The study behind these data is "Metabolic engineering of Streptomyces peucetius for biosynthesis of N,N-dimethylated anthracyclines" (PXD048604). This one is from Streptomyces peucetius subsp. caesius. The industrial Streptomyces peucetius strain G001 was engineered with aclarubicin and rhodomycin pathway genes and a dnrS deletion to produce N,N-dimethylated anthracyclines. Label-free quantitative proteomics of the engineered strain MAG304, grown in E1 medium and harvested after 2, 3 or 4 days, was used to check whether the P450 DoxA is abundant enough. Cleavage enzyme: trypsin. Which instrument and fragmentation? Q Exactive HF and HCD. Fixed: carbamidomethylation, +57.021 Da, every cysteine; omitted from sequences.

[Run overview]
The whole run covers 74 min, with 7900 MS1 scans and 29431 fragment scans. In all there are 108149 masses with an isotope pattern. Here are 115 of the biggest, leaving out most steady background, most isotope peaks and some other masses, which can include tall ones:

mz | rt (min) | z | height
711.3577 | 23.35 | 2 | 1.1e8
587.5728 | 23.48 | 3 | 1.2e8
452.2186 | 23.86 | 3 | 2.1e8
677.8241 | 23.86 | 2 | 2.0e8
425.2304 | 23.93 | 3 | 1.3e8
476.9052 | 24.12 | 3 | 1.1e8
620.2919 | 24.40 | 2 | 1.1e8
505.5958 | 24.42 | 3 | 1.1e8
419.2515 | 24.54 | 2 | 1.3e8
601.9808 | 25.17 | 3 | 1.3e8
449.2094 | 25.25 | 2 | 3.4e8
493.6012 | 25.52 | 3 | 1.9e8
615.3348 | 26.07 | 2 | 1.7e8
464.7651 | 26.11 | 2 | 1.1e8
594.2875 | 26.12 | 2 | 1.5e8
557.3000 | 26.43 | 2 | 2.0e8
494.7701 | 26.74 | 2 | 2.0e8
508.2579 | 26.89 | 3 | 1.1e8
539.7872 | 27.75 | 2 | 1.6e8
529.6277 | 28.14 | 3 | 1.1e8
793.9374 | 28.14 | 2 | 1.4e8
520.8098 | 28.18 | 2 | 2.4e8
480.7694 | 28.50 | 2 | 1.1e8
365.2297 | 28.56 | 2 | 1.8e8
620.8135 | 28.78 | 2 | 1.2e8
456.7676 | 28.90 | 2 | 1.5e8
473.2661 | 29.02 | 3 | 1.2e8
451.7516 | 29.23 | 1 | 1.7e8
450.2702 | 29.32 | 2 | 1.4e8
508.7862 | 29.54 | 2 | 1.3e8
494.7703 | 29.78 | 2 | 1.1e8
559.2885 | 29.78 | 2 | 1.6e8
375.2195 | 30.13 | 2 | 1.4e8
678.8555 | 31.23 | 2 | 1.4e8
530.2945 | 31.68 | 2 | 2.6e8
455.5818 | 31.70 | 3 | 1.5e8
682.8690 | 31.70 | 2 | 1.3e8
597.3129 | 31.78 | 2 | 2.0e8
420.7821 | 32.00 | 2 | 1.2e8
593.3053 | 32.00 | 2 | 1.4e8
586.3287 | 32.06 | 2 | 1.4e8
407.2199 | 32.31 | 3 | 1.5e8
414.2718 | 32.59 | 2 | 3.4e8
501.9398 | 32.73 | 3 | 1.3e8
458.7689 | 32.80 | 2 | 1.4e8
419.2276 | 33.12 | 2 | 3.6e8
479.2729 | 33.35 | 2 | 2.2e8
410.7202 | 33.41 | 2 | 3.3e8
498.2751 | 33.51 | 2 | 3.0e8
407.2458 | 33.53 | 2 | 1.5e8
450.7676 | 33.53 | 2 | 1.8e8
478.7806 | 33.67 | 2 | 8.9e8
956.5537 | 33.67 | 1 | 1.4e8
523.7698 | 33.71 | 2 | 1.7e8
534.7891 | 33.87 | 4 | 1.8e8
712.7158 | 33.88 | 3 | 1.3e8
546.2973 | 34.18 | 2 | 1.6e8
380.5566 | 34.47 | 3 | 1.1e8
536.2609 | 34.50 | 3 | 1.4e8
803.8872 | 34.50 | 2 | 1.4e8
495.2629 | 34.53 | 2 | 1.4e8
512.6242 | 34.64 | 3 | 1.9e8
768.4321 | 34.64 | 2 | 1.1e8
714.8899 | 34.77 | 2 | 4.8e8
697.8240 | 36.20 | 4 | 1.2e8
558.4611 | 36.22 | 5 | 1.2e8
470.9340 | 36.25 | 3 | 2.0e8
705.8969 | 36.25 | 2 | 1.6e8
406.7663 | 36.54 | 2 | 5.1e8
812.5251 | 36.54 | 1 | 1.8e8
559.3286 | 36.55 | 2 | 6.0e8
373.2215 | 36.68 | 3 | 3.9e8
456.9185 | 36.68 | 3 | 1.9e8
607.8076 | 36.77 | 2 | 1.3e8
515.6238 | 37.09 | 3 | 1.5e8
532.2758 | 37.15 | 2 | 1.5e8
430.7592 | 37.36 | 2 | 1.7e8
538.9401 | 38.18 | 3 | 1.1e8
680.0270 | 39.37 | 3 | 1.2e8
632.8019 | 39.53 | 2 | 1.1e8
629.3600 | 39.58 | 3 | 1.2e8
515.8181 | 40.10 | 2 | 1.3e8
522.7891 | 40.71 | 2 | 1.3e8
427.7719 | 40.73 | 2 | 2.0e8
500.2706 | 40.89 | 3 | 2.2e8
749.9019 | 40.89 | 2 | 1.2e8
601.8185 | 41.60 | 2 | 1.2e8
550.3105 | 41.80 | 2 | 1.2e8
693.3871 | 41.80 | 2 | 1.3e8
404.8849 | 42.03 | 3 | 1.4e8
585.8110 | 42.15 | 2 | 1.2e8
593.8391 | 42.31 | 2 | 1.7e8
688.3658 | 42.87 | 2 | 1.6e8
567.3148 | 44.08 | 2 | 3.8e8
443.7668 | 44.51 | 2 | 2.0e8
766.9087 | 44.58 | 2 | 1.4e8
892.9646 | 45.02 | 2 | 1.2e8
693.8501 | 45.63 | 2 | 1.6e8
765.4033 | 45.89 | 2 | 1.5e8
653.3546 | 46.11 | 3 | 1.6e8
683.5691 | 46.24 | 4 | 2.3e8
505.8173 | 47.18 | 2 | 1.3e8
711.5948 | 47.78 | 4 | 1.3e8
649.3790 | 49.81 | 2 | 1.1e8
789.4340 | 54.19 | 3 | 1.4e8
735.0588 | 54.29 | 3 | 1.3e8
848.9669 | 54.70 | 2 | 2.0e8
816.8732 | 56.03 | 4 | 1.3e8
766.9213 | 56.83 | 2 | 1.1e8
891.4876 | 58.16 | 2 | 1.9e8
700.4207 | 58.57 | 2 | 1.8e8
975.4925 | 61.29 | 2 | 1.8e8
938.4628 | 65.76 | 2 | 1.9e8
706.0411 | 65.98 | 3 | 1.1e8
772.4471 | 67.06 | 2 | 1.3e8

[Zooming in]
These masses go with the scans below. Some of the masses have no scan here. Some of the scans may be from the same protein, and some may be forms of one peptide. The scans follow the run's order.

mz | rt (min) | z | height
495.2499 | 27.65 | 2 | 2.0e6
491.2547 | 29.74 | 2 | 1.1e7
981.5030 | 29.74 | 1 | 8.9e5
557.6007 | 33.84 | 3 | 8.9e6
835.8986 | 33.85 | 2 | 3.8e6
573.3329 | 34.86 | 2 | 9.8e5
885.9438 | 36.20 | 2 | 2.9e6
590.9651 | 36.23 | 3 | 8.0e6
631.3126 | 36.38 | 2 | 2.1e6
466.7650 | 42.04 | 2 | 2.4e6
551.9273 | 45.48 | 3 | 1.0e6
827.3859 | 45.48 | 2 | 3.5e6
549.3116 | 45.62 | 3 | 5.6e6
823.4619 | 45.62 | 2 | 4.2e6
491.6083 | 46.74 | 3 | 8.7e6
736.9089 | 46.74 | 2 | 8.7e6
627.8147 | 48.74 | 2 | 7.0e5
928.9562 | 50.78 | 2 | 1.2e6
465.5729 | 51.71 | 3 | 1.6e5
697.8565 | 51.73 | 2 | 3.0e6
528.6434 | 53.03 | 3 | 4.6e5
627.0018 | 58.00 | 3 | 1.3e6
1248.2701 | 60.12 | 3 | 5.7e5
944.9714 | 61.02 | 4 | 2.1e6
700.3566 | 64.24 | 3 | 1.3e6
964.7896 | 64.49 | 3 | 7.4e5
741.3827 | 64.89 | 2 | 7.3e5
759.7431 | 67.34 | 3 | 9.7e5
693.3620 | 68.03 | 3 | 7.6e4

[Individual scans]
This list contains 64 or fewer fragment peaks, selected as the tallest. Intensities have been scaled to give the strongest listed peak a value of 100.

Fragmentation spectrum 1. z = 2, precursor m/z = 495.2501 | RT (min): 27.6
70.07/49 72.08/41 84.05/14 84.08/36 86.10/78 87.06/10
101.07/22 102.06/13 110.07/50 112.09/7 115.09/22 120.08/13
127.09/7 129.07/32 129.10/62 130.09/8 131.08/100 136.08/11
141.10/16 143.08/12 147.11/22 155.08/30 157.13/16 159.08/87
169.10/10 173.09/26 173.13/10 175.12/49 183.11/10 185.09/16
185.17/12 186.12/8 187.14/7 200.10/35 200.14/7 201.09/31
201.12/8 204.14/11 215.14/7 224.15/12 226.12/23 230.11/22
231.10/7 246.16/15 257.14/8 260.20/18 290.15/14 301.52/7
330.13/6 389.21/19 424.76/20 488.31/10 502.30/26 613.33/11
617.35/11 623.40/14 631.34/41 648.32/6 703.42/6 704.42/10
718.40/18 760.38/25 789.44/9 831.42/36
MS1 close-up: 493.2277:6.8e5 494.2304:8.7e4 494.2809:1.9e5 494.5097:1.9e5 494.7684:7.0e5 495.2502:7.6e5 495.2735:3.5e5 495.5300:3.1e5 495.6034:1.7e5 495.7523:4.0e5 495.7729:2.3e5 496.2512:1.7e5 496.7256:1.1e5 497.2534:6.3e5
Suggested sequence: SAAEELVDR
Confidence: firm, 99%
Lower-ranked matches: n/a
Fragment assignments: 175.12 [y1+]; 290.15 [y2+]; 502.30 [y4+]; 631.34 [y5+]; 760.38 [y6+]; 831.42 [y7+]; 159.08 [b2+]; 230.11 [b3+]; 613.33 [y5-H2O+]; 131.08 [a2+]; 330.13 [int AEE]; 72.08 [immonium V]; 84.05 [immonium E-H2O]; 86.10 [immonium L/I]; 102.06 [immonium E]; 112.09 [immonium R-NH3]
Likely co-fragmented peptide: AGAATEVELK, 2+, precursor 494.77. Ions: 129.07 [b2+]; 147.11 [y1+]; 200.10 [b3+]; 260.20 [y2+]; 488.31 [y4+]; 617.35 [y5+]; 718.40 [y6+]

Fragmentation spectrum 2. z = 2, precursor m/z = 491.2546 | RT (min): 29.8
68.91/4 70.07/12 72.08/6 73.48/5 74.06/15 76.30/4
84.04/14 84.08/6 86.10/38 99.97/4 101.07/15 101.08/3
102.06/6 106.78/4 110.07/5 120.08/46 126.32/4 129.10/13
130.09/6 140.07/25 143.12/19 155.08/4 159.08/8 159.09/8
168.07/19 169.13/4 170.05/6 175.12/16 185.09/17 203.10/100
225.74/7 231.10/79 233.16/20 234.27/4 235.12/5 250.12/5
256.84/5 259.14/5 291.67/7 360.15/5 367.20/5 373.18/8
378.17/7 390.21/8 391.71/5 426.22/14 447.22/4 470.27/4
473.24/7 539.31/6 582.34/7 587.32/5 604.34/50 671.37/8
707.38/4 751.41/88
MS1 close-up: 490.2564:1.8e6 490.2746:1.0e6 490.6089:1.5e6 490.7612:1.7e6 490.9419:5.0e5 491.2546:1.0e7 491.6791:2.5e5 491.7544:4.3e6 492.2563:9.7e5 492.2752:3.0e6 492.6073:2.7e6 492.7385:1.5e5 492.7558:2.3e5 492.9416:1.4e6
Suggested sequence: TEFLTNTR
Confidence: firm, 98%
Lower-ranked matches: n/a
Fragment assignments: 175.12 [y1+]; 390.21 [y3+]; 604.34 [y5+]; 751.41 [y6+]; 231.10 [b2+]; 378.17 [b3+]; 259.14 [y2-NH3+]; 373.18 [y3-NH3+]; 587.32 [y5-NH3+]; 367.20 [y6-H2O++]; 360.15 [b3-H2O+]; 473.24 [b4-H2O+]; 74.06 [a1+]; 203.10 [a2+]; 84.04 [immonium E-H2O]; 86.10 [immonium L/I]; 102.06 [immonium E]; 120.08 [immonium F]

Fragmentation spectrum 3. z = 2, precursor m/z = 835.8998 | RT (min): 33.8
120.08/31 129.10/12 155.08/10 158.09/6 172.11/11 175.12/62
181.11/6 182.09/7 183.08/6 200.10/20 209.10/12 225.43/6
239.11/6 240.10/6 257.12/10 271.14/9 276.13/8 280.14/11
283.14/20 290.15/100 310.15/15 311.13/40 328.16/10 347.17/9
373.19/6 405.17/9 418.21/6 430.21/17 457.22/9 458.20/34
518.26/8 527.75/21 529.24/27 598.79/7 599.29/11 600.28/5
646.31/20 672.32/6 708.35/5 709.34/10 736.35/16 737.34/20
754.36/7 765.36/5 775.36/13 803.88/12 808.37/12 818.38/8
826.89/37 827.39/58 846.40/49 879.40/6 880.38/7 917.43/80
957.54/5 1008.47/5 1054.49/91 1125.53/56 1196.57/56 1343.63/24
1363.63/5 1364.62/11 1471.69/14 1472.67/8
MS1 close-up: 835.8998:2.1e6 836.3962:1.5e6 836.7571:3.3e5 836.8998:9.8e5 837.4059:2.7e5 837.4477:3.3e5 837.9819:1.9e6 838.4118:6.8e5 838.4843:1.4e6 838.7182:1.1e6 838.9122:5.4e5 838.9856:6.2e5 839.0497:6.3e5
Suggested sequence: QAGAFAAHAAEQLDDR
Confidence: firm, 99%
Lower-ranked matches: n/a
Fragment assignments: 175.12 [y1+]; 290.15 [y2+]; 405.17 [y3+]; 518.26 [y4+]; 646.31 [y5+]; 775.36 [y6+]; 846.40 [y7+]; 917.43 [y8+]; 1054.49 [y9+]; 527.75 [y9++]; 1125.53 [y10+]; 1196.57 [y11+]; 598.79 [y11++]; 1343.63 [y12+]; 672.32 [y12++]; 1471.69 [y14+]; 736.35 [y14++]; 200.10 [b2+]; 257.12 [b3+]; 328.16 [b4+]; 754.36 [b8+]; 158.09 [y1-NH3+]; 182.09 [b2-H2O+]; 183.08 [b2-NH3+]; 239.11 [b3-H2O+]; 240.10 [b3-NH3+]; 310.15 [b4-H2O+]; 311.13 [b4-NH3+]; 457.22 [b5-H2O+]; 458.20 [b5-NH3+]; 529.24 [b6-NH3+]; 599.29 [b7-H2O+]; 600.28 [b7-NH3+]; 737.34 [b8-NH3+]; 808.37 [b9-NH3+]; 879.40 [b10-NH3+]; 1363.63 [b14-H2O+]; 1364.62 [b14-NH3+]; 172.11 [a2+]; 826.89 [p-H2O++]; 827.39 [p-NH3++]; 181.11 [int AH-CO]; 209.10 [int AH]; 276.13 [int GAF]; 280.14 [int AAH]; 347.17 [int AGAF]; 120.08 [immonium F]

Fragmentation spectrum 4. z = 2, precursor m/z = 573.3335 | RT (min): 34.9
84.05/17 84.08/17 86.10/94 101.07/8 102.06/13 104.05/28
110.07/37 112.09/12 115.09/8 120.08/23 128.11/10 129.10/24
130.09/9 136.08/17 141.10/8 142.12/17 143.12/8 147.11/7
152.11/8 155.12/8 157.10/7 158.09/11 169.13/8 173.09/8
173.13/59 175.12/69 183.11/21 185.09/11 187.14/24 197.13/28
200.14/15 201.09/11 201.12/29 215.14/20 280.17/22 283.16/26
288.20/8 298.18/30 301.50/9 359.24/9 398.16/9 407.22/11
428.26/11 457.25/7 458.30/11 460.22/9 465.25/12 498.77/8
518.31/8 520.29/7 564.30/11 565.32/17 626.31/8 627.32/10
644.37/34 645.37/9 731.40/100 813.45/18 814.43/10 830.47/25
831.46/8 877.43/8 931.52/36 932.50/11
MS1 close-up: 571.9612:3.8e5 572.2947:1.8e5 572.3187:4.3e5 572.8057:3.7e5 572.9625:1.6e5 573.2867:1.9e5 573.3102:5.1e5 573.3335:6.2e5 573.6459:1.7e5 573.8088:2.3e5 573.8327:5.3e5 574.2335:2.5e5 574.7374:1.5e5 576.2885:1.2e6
Suggested sequence: LTTVSGEVAIR
Confidence: firm, 99%
Lower-ranked matches: n/a
Fragment assignments: 175.12 [y1+]; 288.20 [y2+]; 359.24 [y3+]; 458.30 [y4+]; 644.37 [y6+]; 731.40 [y7+]; 830.47 [y8+]; 931.52 [y9+]; 215.14 [b2+]; 158.09 [y1-NH3+]; 813.45 [y8-NH3+]; 407.22 [y8-NH3++]; 197.13 [b2-H2O+]; 298.18 [b3-H2O+]; 187.14 [a2+]; 173.13 [int TV-CO]; 183.11 [int TV-H2O]; 201.12 [int TV]; 84.05 [immonium E-H2O]; 86.10 [immonium L/I]; 102.06 [immonium E]; 112.09 [immonium R-NH3]

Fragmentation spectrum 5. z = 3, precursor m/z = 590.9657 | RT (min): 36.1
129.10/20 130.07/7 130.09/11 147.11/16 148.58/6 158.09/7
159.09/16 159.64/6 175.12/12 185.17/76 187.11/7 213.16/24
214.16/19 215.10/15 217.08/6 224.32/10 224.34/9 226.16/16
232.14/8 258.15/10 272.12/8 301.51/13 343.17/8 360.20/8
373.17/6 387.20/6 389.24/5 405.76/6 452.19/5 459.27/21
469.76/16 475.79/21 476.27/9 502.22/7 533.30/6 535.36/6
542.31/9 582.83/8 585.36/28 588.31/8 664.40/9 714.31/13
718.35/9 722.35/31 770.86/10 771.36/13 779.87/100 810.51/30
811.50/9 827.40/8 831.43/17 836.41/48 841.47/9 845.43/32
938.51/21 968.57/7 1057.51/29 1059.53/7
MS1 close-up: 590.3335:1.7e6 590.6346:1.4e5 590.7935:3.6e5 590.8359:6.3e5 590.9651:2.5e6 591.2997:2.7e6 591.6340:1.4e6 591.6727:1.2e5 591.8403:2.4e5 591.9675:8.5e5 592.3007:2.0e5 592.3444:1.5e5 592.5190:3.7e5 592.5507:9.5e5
Suggested sequence: VLDTERPDAWEVQGR
Confidence: firm, 99%
Lower-ranked matches: n/a
Fragment assignments: 175.12 [y1+]; 232.14 [y2+]; 360.20 [y3+]; 459.27 [y4+]; 588.31 [y5+]; 845.43 [y7+]; 1057.51 [y9+]; 722.35 [y12++]; 779.87 [y13++]; 836.41 [y14++]; 213.16 [b2+]; 158.09 [y1-NH3+]; 343.17 [y3-NH3+]; 770.86 [y13-H2O++]; 771.36 [y13-NH3++]; 827.40 [y14-H2O++]; 185.17 [a2+]; 217.08 [int DT]; 387.20 [int TER]; 502.22 [int DTER]; 159.09 [immonium W]

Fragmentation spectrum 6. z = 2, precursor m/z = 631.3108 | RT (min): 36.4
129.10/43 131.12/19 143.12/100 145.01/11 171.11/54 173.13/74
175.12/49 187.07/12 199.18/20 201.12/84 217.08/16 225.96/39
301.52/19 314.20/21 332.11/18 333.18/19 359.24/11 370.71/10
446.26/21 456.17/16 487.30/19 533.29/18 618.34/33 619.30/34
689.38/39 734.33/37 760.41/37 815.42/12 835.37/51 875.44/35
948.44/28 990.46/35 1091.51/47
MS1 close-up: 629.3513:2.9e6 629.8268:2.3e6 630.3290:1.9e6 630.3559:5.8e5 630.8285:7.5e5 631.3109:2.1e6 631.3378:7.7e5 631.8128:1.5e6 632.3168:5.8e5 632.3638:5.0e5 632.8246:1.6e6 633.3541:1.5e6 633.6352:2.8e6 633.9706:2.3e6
Suggested sequence: AVTDDAAMQALR
Confidence: good, 90%
Lower-ranked matches: n/a
Fragment assignments: 175.12 [y1+]; 359.24 [y3+]; 487.30 [y4+]; 618.34 [y5+]; 689.38 [y6+]; 760.41 [y7+]; 875.44 [y8+]; 990.46 [y9+]; 1091.51 [y10+]; 171.11 [b2+]; 143.12 [a2+]; 173.13 [int VT-CO]; 187.07 [int DA]; 201.12 [int VT]; 217.08 [int TD]; 332.11 [int TDD]

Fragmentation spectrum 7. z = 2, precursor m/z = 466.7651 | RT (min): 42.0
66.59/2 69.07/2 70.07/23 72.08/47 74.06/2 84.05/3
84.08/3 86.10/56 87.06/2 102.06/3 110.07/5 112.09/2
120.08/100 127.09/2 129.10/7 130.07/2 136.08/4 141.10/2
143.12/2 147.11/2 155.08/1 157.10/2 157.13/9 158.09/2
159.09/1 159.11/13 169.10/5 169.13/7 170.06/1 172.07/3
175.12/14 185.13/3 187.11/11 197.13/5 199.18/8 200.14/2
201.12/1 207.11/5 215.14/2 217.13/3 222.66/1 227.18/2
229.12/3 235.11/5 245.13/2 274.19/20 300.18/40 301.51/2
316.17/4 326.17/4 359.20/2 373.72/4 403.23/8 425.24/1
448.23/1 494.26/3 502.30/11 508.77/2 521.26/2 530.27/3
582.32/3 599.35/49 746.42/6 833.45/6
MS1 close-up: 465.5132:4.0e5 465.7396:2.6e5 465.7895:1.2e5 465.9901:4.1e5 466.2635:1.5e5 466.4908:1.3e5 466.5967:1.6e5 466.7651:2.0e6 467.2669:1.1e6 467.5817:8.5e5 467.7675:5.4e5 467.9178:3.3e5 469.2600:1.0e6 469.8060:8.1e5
Suggested sequence: VSFPVEVR
Confidence: firm, 99%
Lower-ranked matches: n/a
Fragment assignments: 175.12 [y1+]; 274.19 [y2+]; 403.23 [y3+]; 502.30 [y4+]; 599.35 [y5+]; 300.18 [y5++]; 746.42 [y6+]; 373.72 [y6++]; 833.45 [y7+]; 187.11 [b2+]; 158.09 [y1-NH3+]; 582.32 [y5-NH3+]; 169.10 [b2-H2O+]; 316.17 [b3-H2O+]; 159.11 [a2+]; 169.13 [int PV-CO]; 197.13 [int PV]; 201.12 [int VE-CO]; 207.11 [int SF-CO]; 217.13 [int FP-CO]; 229.12 [int VE]; 235.11 [int SF]; 245.13 [int FP]; 326.17 [int PVE]; 425.24 [int PVEV]; 70.07 [immonium P]; 72.08 [immonium V]; 84.05 [immonium E-H2O]; 102.06 [immonium E]; 112.09 [immonium R-NH3]; 120.08 [immonium F]

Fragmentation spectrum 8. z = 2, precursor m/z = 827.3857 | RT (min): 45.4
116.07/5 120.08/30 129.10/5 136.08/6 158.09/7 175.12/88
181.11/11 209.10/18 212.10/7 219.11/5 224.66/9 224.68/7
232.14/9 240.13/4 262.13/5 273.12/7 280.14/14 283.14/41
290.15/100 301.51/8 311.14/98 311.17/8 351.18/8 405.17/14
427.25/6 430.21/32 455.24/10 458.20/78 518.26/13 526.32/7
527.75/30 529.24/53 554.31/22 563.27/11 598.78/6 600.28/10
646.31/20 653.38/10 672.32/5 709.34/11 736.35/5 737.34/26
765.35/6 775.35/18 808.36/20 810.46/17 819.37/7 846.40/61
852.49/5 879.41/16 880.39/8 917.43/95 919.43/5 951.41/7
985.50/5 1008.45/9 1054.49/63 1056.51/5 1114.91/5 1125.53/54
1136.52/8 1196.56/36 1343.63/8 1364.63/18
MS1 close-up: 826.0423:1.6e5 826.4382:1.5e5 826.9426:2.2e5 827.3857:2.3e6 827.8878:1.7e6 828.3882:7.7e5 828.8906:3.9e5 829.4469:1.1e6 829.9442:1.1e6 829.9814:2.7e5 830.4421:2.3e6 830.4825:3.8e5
Relative to scan 3, this peptide measures about 17.03 Da lighter. Recurring here: that scan's y9+, y9++, y10+, y11+, y11++, y12+, y12++ and y14++. Moved by the same mass: that scan's b4+ to 311.14, b8+ to 737.34.
Suggested sequence: (-17.03)-QAGAFAAHAAEQLDDR
Confidence: firm, 99%
Lower-ranked matches: n/a
Fragment assignments: 175.12 [y1+]; 290.15 [y2+]; 405.17 [y3+]; 518.26 [y4+]; 646.31 [y5+]; 775.35 [y6+]; 846.40 [y7+]; 917.43 [y8+]; 1054.49 [y9+]; 527.75 [y9++]; 1125.53 [y10+]; 563.27 [y10++]; 1196.56 [y11+]; 598.78 [y11++]; 1343.63 [y12+]; 672.32 [y12++]; 736.35 [y14++]; 311.14 [b4+]; 458.20 [b5+]; 529.24 [b6+]; 600.28 [b7+]; 737.34 [b8+]; 879.41 [b10+]; 1008.45 [b11+]; 1136.52 [b12+]; 1364.63 [b14+]; 158.09 [y1-NH3+]; 273.12 [y2-NH3+]; 212.10 [a3+]; 283.14 [a4+]; 430.21 [a5+]; 709.34 [a8+]; 181.11 [int AH-CO]; 209.10 [int AH]; 219.11 [int AF]; 280.14 [int AAH]; 351.18 [int AAHA]; 120.08 [immonium F]

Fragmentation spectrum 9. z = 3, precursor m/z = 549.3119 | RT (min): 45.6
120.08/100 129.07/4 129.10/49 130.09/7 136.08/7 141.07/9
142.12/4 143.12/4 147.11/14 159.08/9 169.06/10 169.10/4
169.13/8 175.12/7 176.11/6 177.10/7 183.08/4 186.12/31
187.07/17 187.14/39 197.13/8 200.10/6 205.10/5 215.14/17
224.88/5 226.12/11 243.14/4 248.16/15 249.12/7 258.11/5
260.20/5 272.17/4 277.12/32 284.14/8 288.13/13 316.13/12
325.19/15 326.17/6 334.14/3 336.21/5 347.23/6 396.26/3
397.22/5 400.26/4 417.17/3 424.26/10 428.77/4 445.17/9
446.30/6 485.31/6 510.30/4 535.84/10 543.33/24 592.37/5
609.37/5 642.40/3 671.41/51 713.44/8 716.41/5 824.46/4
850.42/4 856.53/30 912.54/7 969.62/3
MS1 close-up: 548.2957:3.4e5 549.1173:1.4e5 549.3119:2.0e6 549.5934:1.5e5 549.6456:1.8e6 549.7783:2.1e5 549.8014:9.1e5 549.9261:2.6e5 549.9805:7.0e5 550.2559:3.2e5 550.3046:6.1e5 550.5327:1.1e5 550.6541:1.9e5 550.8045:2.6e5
Suggested sequence: EGFELTIGKPQVVTK
Confidence: firm, 99%
Lower-ranked matches: n/a
Fragment assignments: 147.11 [y1+]; 248.16 [y2+]; 347.23 [y3+]; 446.30 [y4+]; 671.41 [y6+]; 336.21 [y6++]; 400.26 [y7++]; 856.53 [y8+]; 428.77 [y8++]; 969.62 [y9+]; 485.31 [y9++]; 535.84 [y10++]; 187.07 [b2+]; 334.14 [b3+]; 129.10 [y1-H2O+]; 130.09 [y1-NH3+]; 215.14 [y4-NH3++]; 169.06 [b2-H2O+]; 316.13 [b3-H2O+]; 445.17 [b4-H2O+]; 159.08 [a2+]; 177.10 [int GF-CO]; 186.12 [int GK]; 205.10 [int GF]; 226.12 [int PQ]; 243.14 [int EL]; 249.12 [int FE-CO]; 277.12 [int FE]; 325.19 [int PQV]; 396.26 [int IGKP]; 424.26 [int PQVV]; 120.08 [immonium F]
Likely co-fragmented peptide: GEAQAVPWLK, 2+, precursor 549.80. Ions: 258.11 [b3+]; 260.20 [y2+]; 543.33 [y4+]; 642.40 [y5+]; 713.44 [y6+]

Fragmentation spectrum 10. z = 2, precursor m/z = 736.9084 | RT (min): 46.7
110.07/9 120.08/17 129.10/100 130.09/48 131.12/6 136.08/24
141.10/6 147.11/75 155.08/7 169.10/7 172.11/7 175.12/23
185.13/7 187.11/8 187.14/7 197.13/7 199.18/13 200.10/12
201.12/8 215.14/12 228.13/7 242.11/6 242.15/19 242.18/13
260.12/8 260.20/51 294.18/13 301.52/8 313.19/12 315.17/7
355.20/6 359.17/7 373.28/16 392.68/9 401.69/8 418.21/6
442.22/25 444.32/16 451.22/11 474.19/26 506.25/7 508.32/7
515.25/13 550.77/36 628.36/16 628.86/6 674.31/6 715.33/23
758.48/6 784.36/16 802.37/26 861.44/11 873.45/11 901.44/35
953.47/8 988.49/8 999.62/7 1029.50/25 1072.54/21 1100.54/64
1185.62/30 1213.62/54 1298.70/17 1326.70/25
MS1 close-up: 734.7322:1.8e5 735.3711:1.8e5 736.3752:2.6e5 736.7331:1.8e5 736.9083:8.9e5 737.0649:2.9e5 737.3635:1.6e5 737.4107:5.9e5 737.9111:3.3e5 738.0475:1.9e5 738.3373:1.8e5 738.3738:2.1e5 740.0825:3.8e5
Suggested sequence: SRDDLQSVQALLK
Confidence: firm, 99%
Lower-ranked matches: n/a
Fragment assignments: 147.11 [y1+]; 260.20 [y2+]; 373.28 [y3+]; 444.32 [y4+]; 758.48 [y7+]; 999.62 [y9+]; 359.17 [b3+]; 474.19 [b4+]; 715.33 [b6+]; 802.37 [b7+]; 401.69 [b7++]; 901.44 [b8+]; 451.22 [b8++]; 1029.50 [b9+]; 515.25 [b9++]; 1100.54 [b10+]; 550.77 [b10++]; 1213.62 [b11+]; 1326.70 [b12+]; 129.10 [y1-H2O+]; 130.09 [y1-NH3+]; 242.18 [y2-H2O+]; 784.36 [b7-H2O+]; 392.68 [b7-H2O++]; 442.22 [b8-H2O++]; 506.25 [b9-H2O++]; 873.45 [a8+]; 1072.54 [a10+]; 1185.62 [a11+]; 1298.70 [a12+]; 169.10 [int SV-H2O]; 172.11 [int QA-CO]; 185.13 [int AL]; 187.11 [int SV]; 200.10 [int QA]; 228.13 [int VQ]; 242.15 [int LQ]; 313.19 [int QAL]; 315.17 [int QSV]

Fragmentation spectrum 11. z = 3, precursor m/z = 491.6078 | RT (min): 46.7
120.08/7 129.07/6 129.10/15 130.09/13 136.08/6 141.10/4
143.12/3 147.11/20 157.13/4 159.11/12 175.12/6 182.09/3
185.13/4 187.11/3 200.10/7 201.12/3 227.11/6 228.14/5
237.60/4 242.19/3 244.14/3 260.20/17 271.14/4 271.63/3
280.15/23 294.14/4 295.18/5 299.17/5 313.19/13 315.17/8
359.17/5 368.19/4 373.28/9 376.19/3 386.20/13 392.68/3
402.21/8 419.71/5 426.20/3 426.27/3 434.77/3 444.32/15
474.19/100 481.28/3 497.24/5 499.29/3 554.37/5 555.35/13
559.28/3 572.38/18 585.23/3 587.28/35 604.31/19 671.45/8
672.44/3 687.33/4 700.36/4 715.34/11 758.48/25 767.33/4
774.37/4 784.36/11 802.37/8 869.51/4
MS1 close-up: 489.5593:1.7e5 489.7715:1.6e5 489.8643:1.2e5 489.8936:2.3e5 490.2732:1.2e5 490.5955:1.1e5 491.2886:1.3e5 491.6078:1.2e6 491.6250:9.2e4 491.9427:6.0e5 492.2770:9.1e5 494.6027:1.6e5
Same neutral mass as scan 10, at another charge and at about the same time. The peaks in common include scan 10's b4+, b6+, b7+, y1+, y2+, y3+, y4+ and y7+.
Suggested sequence: SRDDLQSVQALLK
Confidence: firm, 99%
Lower-ranked matches: n/a
Fragment assignments: 147.11 [y1+]; 260.20 [y2+]; 373.28 [y3+]; 444.32 [y4+]; 572.38 [y5+]; 671.45 [y6+]; 758.48 [y7+]; 244.14 [b2+]; 359.17 [b3+]; 474.19 [b4+]; 237.60 [b4++]; 587.28 [b5+]; 294.14 [b5++]; 715.34 [b6+]; 802.37 [b7+]; 129.10 [y1-H2O+]; 130.09 [y1-NH3+]; 242.19 [y2-H2O+]; 555.35 [y5-NH3+]; 869.51 [y8-NH3+]; 434.77 [y8-H2O++]; 227.11 [b2-NH3+]; 784.36 [b7-H2O+]; 392.68 [b7-H2O++]; 559.28 [a5+]; 774.37 [a7+]; 157.13 [int AL-CO]; 159.11 [int SV-CO]; 185.13 [int AL]; 187.11 [int SV]; 200.10 [int QA]; 228.14 [int VQ]; 299.17 [int VQA]; 313.19 [int QAL]; 315.17 [int QSV]; 386.20 [int SVQA]; 426.27 [int QALL]

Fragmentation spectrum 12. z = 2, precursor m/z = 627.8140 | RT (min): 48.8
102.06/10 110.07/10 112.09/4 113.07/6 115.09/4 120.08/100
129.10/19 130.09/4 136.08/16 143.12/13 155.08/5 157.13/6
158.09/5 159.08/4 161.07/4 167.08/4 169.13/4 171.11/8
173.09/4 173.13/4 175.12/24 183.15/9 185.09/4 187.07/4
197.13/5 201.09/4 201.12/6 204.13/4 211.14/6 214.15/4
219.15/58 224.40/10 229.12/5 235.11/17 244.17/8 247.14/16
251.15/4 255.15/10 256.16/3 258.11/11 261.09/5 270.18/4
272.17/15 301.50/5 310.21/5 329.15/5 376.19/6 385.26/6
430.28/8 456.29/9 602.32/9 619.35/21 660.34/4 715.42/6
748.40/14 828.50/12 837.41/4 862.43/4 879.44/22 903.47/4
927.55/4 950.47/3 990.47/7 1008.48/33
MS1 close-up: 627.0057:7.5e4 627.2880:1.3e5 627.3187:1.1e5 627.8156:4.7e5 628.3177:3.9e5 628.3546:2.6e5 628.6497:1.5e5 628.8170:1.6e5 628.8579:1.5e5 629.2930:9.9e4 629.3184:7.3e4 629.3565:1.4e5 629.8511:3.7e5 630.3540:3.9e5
Suggested sequence: FVEMEYALPR
Confidence: firm, 99%
Lower-ranked matches: n/a
Fragment assignments: 175.12 [y1+]; 272.17 [y2+]; 385.26 [y3+]; 456.29 [y4+]; 619.35 [y5+]; 748.40 [y6+]; 879.44 [y7+]; 1008.48 [y8+]; 247.14 [b2+]; 376.19 [b3+]; 158.09 [y1-NH3+]; 255.15 [y2-NH3+]; 602.32 [y5-NH3+]; 990.47 [y8-H2O+]; 219.15 [a2+]; 183.15 [int LP-CO]; 201.12 [int VE-CO]; 211.14 [int LP]; 229.12 [int VE]; 235.11 [int YA]; 261.09 [int EM]; 102.06 [immonium E]; 112.09 [immonium R-NH3]; 120.08 [immonium F]; 136.08 [immonium Y]

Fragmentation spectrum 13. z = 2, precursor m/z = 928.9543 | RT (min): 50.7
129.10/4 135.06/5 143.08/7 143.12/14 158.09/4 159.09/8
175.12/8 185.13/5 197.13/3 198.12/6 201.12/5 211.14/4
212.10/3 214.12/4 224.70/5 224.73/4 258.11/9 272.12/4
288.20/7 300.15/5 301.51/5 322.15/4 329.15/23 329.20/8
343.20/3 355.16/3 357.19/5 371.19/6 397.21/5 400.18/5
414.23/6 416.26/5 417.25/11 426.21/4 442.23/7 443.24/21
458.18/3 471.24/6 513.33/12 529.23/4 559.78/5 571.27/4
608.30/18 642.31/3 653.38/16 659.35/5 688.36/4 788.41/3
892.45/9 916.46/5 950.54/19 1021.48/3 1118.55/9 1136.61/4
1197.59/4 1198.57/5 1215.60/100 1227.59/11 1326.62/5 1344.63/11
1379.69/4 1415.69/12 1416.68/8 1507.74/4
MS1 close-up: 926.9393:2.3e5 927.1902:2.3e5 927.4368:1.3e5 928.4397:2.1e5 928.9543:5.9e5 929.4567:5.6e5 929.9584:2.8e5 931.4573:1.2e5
Suggested sequence: AAADIAEPPEGFGVDELR
Confidence: firm, 99%
Lower-ranked matches: n/a
Fragment assignments: 175.12 [y1+]; 288.20 [y2+]; 417.25 [y3+]; 688.36 [y6+]; 892.45 [y8+]; 1021.48 [y9+]; 1118.55 [y10+]; 559.78 [y10++]; 1215.60 [y11+]; 608.30 [y11++]; 1344.63 [y12+]; 1415.69 [y13+]; 143.08 [b2+]; 214.12 [b3+]; 329.15 [b4+]; 442.23 [b5+]; 642.31 [b7+]; 158.09 [y1-NH3+]; 1197.59 [y11-H2O+]; 1198.57 [y11-NH3+]; 1326.62 [y12-H2O+]; 414.23 [a5+]; 185.13 [int IA]; 258.11 [int AAD]; 272.12 [int GVD]; 300.15 [int ADI]; 371.19 [int AADI]

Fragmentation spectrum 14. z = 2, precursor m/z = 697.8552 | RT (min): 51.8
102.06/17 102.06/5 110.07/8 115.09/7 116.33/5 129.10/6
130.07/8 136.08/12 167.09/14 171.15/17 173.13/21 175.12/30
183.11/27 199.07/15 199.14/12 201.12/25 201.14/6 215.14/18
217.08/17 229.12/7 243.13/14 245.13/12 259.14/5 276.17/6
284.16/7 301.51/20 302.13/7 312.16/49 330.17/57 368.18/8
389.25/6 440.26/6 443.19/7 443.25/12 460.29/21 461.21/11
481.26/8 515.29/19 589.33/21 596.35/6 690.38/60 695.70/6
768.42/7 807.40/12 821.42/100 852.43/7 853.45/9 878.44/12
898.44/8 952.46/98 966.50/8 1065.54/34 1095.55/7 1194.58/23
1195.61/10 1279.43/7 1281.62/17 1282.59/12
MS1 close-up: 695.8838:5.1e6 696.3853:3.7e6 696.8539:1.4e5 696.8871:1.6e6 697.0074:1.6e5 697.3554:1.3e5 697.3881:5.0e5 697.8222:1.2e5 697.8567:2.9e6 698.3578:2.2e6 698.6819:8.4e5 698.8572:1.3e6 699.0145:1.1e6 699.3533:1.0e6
Suggested sequence: ISELMMTEALTR
Confidence: firm, 99%
Lower-ranked matches: n/a
Fragment assignments: 175.12 [y1+]; 276.17 [y2+]; 389.25 [y3+]; 460.29 [y4+]; 589.33 [y5+]; 690.38 [y6+]; 821.42 [y7+]; 952.46 [y8+]; 1065.54 [y9+]; 1194.58 [y10+]; 1281.62 [y11+]; 201.12 [b2+]; 330.17 [b3+]; 443.25 [b4+]; 259.14 [y2-NH3+]; 183.11 [b2-H2O+]; 312.16 [b3-H2O+]; 173.13 [a2+]; 199.07 [int SE-H2O]; 215.14 [int LT]; 217.08 [int SE]; 243.13 [int EL]; 245.13 [int LM]; 461.21 [int SELM]; 102.06 [immonium E]

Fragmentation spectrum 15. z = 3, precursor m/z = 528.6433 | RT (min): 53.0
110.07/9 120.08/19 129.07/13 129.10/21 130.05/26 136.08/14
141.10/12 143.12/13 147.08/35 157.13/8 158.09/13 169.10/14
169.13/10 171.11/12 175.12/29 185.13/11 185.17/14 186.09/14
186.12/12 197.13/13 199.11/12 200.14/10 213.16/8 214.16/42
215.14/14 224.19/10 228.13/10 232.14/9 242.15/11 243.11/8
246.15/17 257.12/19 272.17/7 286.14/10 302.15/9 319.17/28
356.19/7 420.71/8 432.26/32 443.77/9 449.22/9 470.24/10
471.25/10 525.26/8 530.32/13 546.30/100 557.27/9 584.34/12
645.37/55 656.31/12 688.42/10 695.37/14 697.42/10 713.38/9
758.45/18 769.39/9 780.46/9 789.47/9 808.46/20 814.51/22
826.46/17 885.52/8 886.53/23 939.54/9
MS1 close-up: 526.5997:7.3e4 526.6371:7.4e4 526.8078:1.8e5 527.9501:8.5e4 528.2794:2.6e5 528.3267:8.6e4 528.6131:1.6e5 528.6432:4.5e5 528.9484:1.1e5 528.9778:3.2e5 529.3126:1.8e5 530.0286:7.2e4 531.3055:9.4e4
Suggested sequence: ELGKDGLILVNLSGR
Confidence: firm, 99%
Lower-ranked matches: n/a
Fragment assignments: 175.12 [y1+]; 232.14 [y2+]; 319.17 [y3+]; 432.26 [y4+]; 546.30 [y5+]; 645.37 [y6+]; 758.45 [y7+]; 713.38 [b7+]; 826.46 [b8+]; 939.54 [b9+]; 158.09 [y1-NH3+]; 302.15 [y3-NH3+]; 525.26 [b5-H2O+]; 695.37 [b7-H2O+]; 808.46 [b8-H2O+]; 215.14 [a2+]; 286.14 [int DGL]

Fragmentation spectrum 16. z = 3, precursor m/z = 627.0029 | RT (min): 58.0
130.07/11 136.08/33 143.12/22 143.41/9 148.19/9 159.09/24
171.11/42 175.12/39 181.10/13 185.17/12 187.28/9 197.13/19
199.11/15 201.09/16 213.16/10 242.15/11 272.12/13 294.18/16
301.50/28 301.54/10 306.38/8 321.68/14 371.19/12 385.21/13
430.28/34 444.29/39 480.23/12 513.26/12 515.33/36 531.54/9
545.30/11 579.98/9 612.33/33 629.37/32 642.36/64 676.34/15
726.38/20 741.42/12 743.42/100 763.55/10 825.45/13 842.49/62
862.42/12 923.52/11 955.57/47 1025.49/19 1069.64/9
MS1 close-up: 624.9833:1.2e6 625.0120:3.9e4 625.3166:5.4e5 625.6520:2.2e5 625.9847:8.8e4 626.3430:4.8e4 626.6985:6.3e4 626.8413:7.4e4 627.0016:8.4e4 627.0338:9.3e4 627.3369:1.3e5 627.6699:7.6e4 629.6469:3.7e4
Suggested sequence: VAHGDPVWYLVPDGVVR
Confidence: firm, 99%
Lower-ranked matches: n/a
Fragment assignments: 175.12 [y1+]; 430.28 [y4+]; 545.30 [y5+]; 642.36 [y6+]; 321.68 [y6++]; 741.42 [y7+]; 171.11 [b2+]; 480.23 [b5+]; 676.34 [b7+]; 862.42 [b8+]; 1025.49 [b9+]; 143.12 [a2+]; 272.12 [int DGV]; 136.08 [immonium Y]; 159.09 [immonium W]
Likely co-fragmented peptide: VAAELGAPTILVNNAGVLR, 3+, precursor 626.70. Ions: 242.15 [b3+]; 371.19 [b4+]; 444.29 [y4+]; 515.33 [y5+]; 612.33 [b7+]; 629.37 [y6+]; 743.42 [y7+]; 842.49 [y8+]; 923.52 [b10+]; 955.57 [y9+]

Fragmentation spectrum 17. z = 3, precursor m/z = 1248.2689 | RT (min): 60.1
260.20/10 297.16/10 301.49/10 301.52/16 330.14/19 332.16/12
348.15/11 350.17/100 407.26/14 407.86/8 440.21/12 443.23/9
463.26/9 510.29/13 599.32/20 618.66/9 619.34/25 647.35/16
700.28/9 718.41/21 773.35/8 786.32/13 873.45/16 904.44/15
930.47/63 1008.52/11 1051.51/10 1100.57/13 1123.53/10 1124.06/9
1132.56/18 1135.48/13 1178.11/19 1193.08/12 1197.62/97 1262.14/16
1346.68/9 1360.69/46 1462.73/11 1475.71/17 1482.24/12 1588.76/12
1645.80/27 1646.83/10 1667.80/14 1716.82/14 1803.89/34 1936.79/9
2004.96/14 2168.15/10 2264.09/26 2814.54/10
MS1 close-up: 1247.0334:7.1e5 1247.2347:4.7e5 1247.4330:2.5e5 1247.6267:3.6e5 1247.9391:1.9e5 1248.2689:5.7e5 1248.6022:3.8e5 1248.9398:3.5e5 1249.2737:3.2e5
Suggested sequence: SYVLQDDEGQITEPYSISAGLDYPGIGPEHSYLK picked at isotope +1
Confidence: good, 90%
Lower-ranked matches: n/a
Fragment assignments: 260.20 [y2+]; 510.29 [y4+]; 647.35 [y5+]; 873.45 [y7+]; 930.47 [y8+]; 1100.57 [y10+]; 1197.62 [y11+]; 599.32 [y11++]; 1360.69 [y12+]; 1475.71 [y13+]; 1645.80 [y15+]; 1803.89 [y17+]; 2264.09 [y21+]; 1132.56 [y21++]; 350.17 [b3+]; 463.26 [b4+]; 1135.48 [b10+]; 1124.06 [y21-NH3++]; 332.16 [b3-H2O+]; 330.14 [int PYS-H2O]; 348.15 [int PYS]

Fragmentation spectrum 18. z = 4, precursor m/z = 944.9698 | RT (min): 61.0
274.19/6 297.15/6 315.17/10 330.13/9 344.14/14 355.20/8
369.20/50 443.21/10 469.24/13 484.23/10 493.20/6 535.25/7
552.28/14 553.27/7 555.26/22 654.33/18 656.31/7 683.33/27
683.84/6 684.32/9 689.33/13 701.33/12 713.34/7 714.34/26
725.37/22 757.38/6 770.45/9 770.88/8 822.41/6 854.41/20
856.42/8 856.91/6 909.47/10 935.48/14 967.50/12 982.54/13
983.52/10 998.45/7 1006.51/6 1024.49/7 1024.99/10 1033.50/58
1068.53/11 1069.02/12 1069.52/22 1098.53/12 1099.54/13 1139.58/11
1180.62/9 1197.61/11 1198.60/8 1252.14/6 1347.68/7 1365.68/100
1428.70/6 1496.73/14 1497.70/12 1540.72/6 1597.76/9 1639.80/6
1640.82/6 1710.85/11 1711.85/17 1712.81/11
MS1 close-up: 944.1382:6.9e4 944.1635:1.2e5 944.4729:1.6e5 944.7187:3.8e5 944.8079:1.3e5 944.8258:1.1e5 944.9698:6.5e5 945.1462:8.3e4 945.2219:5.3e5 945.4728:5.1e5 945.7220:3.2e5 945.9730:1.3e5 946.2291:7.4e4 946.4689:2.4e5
Suggested sequence: DKAYKDTLYVDDLVAPGTVNTMPEATLEAVADHGR picked at isotope +1
Confidence: firm, 99%
Lower-ranked matches: n/a
Fragment assignments: 369.20 [y3+]; 484.23 [y4+]; 555.26 [y5+]; 654.33 [y6+]; 725.37 [y7+]; 854.41 [y8+]; 967.50 [y9+]; 1068.53 [y10+]; 1139.58 [y11+]; 1365.68 [y13+]; 683.33 [y13++]; 1496.73 [y14+]; 1597.76 [y15+]; 856.42 [y16++]; 1033.50 [y20++]; 689.33 [y20+++]; 1069.02 [y21++]; 315.17 [b3+]; 822.41 [b7+]; 935.48 [b8+]; 1098.53 [b9+]; 1197.61 [b10+]; 714.34 [b12++]; 770.88 [b13++]; 1639.80 [b14+]; 1710.85 [b15+]; 1347.68 [y13-H2O+]; 1024.49 [y20-H2O++]; 1024.99 [y20-NH3++]; 1640.82 [y31-H2O++]; 297.15 [b3-H2O+]; 330.13 [int VDD]; 344.14 [int DDL]; 355.20 [int PGTV]; 443.21 [int VDDL]; 469.24 [int PGTVN]; 493.20 [int YVDD]; 1069.52 [y21++ isotope]; 1099.54 [b9+ isotope]; 1711.85 [b15+ isotope]

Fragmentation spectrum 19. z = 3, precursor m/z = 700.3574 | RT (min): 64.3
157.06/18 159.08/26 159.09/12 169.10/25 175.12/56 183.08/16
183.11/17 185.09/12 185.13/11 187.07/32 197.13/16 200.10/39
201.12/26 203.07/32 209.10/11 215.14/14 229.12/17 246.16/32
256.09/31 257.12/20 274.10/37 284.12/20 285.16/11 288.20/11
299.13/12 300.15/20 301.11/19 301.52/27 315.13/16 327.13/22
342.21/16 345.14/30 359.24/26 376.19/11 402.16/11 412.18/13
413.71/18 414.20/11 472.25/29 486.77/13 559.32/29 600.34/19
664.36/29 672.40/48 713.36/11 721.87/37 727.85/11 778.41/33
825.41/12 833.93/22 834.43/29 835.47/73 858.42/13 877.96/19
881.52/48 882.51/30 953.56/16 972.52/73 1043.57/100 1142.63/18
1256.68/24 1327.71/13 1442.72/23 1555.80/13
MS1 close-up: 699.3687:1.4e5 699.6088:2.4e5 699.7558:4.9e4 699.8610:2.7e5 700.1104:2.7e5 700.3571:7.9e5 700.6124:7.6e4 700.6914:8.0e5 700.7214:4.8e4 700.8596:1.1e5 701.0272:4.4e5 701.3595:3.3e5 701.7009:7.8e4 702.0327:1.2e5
Suggested sequence: AASDAQLDANVAHYLAEALR
Confidence: firm, 99%
Lower-ranked matches: n/a
Fragment assignments: 175.12 [y1+]; 288.20 [y2+]; 359.24 [y3+]; 559.32 [y5+]; 672.40 [y6+]; 835.47 [y7+]; 972.52 [y8+]; 486.77 [y8++]; 1043.57 [y9+]; 1142.63 [y10+]; 1256.68 [y11+]; 1327.71 [y12+]; 664.36 [y12++]; 1442.72 [y13+]; 721.87 [y13++]; 1555.80 [y14+]; 778.41 [y14++]; 877.96 [y16++]; 345.14 [b4+]; 342.21 [y3-NH3+]; 713.36 [y13-NH3++]; 833.93 [y15-NH3++]; 327.13 [b4-H2O+]; 159.08 [int AS]; 185.13 [int LA]; 187.07 [int DA]; 200.10 [int AQ]; 201.12 [int LD-CO]; 203.07 [int SD]; 209.10 [int AH]; 229.12 [int LD]; 256.09 [int ASD-H2O]; 274.10 [int ASD]; 285.16 [int ANV]; 300.15 [int LDA]; 301.11 [int DAN]; 315.13 [int DAQ]; 402.16 [int SDAQ]; 414.20 [int LDAN]; 834.43 [y15-NH3++ isotope]

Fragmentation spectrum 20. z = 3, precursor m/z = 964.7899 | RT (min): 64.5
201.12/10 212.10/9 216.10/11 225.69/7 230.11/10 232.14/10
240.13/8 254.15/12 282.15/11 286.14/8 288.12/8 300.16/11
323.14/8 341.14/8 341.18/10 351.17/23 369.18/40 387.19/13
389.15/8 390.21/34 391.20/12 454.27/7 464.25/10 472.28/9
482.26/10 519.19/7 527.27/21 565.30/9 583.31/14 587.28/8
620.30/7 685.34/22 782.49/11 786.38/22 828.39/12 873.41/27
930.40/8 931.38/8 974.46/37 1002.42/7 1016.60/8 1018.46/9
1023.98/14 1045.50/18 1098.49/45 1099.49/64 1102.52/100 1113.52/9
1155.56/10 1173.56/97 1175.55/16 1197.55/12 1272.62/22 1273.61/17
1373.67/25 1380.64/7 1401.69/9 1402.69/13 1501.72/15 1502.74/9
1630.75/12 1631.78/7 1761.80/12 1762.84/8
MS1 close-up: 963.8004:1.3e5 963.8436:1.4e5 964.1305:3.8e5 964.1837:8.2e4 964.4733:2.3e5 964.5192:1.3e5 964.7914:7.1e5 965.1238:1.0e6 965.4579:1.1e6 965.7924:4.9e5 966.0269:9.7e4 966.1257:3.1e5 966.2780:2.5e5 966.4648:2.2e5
Suggested sequence: EGLSLTNMGDIMEQTVAGATSTGTHGTGR
Confidence: firm, 99%
Lower-ranked matches: n/a
Fragment assignments: 232.14 [y2+]; 390.21 [y4+]; 527.27 [y5+]; 685.34 [y7+]; 786.38 [y8+]; 873.41 [y9+]; 974.46 [y10+]; 1045.50 [y11+]; 1102.52 [y12+]; 1173.56 [y13+]; 587.28 [y13++]; 1272.62 [y14+]; 1373.67 [y15+]; 1501.72 [y16+]; 1761.80 [y18+]; 1023.98 [y21++]; 300.16 [b3+]; 387.19 [b4+]; 1018.46 [b10+]; 1155.56 [y13-H2O+]; 282.15 [b3-H2O+]; 369.18 [b4-H2O+]; 482.26 [b5-H2O+]; 583.31 [b6-H2O+]; 828.39 [b8-H2O+]; 1113.52 [b11-H2O+]; 201.12 [int LS]; 212.10 [int QT-H2O]; 216.10 [int TN]; 230.11 [int QT]; 286.14 [int GDI]; 389.15 [int MEQ]

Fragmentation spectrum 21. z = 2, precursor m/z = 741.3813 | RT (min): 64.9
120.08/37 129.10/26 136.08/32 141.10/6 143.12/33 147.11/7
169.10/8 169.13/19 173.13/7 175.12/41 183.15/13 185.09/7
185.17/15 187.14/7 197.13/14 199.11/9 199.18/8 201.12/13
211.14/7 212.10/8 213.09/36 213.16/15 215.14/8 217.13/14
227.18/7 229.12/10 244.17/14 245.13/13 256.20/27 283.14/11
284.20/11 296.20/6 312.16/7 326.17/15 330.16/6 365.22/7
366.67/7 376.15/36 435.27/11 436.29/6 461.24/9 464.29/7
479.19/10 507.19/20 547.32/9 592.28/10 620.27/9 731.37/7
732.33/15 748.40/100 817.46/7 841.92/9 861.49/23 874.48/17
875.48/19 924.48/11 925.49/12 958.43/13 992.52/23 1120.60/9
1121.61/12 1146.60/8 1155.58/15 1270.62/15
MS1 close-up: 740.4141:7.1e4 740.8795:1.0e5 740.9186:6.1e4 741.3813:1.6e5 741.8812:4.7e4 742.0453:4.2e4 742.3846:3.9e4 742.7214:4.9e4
Suggested sequence: LPDYMIPSELFR picked at isotope +1
Confidence: firm, 99%
Lower-ranked matches: n/a
Fragment assignments: 175.12 [y1+]; 435.27 [y3+]; 748.40 [y6+]; 861.49 [y7+]; 992.52 [y8+]; 1155.58 [y9+]; 1270.62 [y10+]; 211.14 [b2+]; 326.17 [b3+]; 620.27 [b5+]; 731.37 [y6-NH3+]; 183.15 [a2+]; 592.28 [a5+]; 330.16 [int SEL]; 376.15 [int PDY]; 507.19 [int PDYM]; 120.08 [immonium F]; 136.08 [immonium Y]

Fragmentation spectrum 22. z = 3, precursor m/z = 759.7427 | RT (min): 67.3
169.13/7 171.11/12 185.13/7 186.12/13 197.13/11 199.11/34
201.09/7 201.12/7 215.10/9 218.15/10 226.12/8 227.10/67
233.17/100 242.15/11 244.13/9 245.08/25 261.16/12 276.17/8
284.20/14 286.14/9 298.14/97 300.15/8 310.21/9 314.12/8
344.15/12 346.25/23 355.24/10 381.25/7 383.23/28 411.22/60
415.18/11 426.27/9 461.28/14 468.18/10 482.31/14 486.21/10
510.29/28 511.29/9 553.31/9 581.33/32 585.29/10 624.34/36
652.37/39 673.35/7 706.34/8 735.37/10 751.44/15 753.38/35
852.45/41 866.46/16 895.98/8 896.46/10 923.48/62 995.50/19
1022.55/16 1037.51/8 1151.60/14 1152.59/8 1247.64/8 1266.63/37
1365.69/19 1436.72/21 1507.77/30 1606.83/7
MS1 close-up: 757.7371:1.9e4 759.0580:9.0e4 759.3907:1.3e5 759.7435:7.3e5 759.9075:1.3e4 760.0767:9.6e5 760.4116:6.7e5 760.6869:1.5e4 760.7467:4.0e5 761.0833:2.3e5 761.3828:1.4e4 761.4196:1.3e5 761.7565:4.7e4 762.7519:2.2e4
Suggested sequence: FIPEALVAAVDEVAVEYDKAK
Confidence: firm, 99%
Lower-ranked matches: n/a
Fragment assignments: 218.15 [y2+]; 346.25 [y3+]; 461.28 [y4+]; 624.34 [y5+]; 753.38 [y6+]; 852.45 [y7+]; 923.48 [y8+]; 1022.55 [y9+]; 1151.60 [y10+]; 1266.63 [y11+]; 1365.69 [y12+]; 1436.72 [y13+]; 1507.77 [y14+]; 1606.83 [y15+]; 895.98 [y17++]; 261.16 [b2+]; 201.12 [y2-NH3+]; 735.37 [y6-H2O+]; 233.17 [a2+]; 242.15 [int VAA]; 284.20 [int ALV]; 286.14 [int AVD]; 298.14 [int PEA]; 300.15 [int EVA]; 344.15 [int VDE]; 355.24 [int ALVA]; 411.22 [int IPEA]; 415.18 [int AVDE]; 510.29 [int PEALV]; 581.33 [int PEALVA]

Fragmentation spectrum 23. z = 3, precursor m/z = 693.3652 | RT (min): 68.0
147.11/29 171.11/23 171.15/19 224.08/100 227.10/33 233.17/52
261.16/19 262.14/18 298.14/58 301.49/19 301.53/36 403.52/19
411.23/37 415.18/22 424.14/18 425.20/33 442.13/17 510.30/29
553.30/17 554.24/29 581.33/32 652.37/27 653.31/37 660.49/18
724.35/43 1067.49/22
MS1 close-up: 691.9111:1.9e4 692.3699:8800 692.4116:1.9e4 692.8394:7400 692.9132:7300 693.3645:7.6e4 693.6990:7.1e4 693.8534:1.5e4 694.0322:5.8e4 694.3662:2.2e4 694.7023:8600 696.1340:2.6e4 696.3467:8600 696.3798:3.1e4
Compared with scan 22, this peptide measures about 199.13 Da lighter. Recurring here: that scan's b2+. Moved by the same mass: scan 22's y3+ to 147.11 (y1+ here), y4+ to 262.14 (y2+ here), y5+ to 425.20 (y3+ here), y6+ to 554.24 (y4+ here), y7+ to 653.31 (y5+ here).
Suggested sequence: FIPEALVAAVDEVAVEYDK
Confidence: good, 90%
Lower-ranked matches: n/a
Fragment assignments: 147.11 [y1+]; 262.14 [y2+]; 425.20 [y3+]; 554.24 [y4+]; 653.31 [y5+]; 724.35 [y6+]; 1067.49 [y9+]; 261.16 [b2+]; 233.17 [a2+]; 298.14 [int PEA]; 411.23 [int IPEA]; 415.18 [int AVDE]; 581.33 [int PEALVA]

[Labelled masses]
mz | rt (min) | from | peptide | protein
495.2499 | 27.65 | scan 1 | SAAEELVDR | -
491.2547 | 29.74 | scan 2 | TEFLTNTR | typA
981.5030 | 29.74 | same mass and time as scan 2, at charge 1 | TEFLTNTR | typA
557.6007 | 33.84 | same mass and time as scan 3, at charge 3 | QAGAFAAHAAEQLDDR | typA
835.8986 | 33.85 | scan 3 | QAGAFAAHAAEQLDDR | typA
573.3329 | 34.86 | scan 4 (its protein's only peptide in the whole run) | LTTVSGEVAIR | DUF4097 domain-containing protein (A0ABY6IC93) (rests on one peptide)
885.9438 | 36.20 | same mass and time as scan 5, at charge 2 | VLDTERPDAWEVQGR | typA
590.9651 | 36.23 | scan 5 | VLDTERPDAWEVQGR | typA
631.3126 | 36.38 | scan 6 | AVTDDAAMQALR | trpB
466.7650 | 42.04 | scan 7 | VSFPVEVR | FAD-binding protein (A0ABY6IGU8)
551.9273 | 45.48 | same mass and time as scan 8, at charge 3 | (-17.03)-QAGAFAAHAAEQLDDR | typA
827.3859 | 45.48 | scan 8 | (-17.03)-QAGAFAAHAAEQLDDR | typA
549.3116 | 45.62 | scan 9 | EGFELTIGKPQVVTK | typA
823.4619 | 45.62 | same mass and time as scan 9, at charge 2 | EGFELTIGKPQVVTK | typA
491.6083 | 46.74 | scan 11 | SRDDLQSVQALLK | -
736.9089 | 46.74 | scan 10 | SRDDLQSVQALLK | -
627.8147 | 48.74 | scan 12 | FVEMEYALPR | FAD-binding protein (A0ABY6IGU8)
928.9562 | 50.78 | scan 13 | AAADIAEPPEGFGVDELR | -
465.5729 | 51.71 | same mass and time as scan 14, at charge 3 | ISELMMTEALTR | typA
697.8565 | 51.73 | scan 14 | ISELMMTEALTR | typA
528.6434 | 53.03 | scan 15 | ELGKDGLILVNLSGR | trpB
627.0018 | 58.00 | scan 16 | VAHGDPVWYLVPDGVVR | -
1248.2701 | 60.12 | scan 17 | SYVLQDDEGQITEPYSISAGLDYPGIGPEHSYLK picked at isotope +1 | trpB
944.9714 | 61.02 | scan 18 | DKAYKDTLYVDDLVAPGTVNTMPEATLEAVADHGR picked at isotope +1 | -
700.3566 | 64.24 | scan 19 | AASDAQLDANVAHYLAEALR | -
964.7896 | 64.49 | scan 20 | EGLSLTNMGDIMEQTVAGATSTGTHGTGR | FAD-binding protein (A0ABY6IGU8)
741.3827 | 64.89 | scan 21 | LPDYMIPSELFR picked at isotope +1 | -
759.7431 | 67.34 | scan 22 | FIPEALVAAVDEVAVEYDKAK | trpB
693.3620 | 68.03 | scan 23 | FIPEALVAAVDEVAVEYDK | trpB

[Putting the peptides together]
- Scans 2, 3, 5, 8, 9 and 14: 5 peptides of Large ribosomal subunit assembly factor BipA (typA, A0ABY6IB10). These scans cover residues 30-45, 267-278, 376-390, 405-419 and 482-489 of its 635 residues.
- Scans 6, 15, 17, 22 and 23: 5 peptides of Tryptophan synthase beta chain (trpB, A0ABY6I3M5). These scans cover residues 28-48, 297-330, 339-350 and 377-391 of its 430 residues.
- Scans 7, 12 and 20: 3 peptides of FAD-binding protein (OGH68_27955, A0ABY6IGU8). These scans cover residues 105-133, 307-316 and 337-344 of its 439 residues.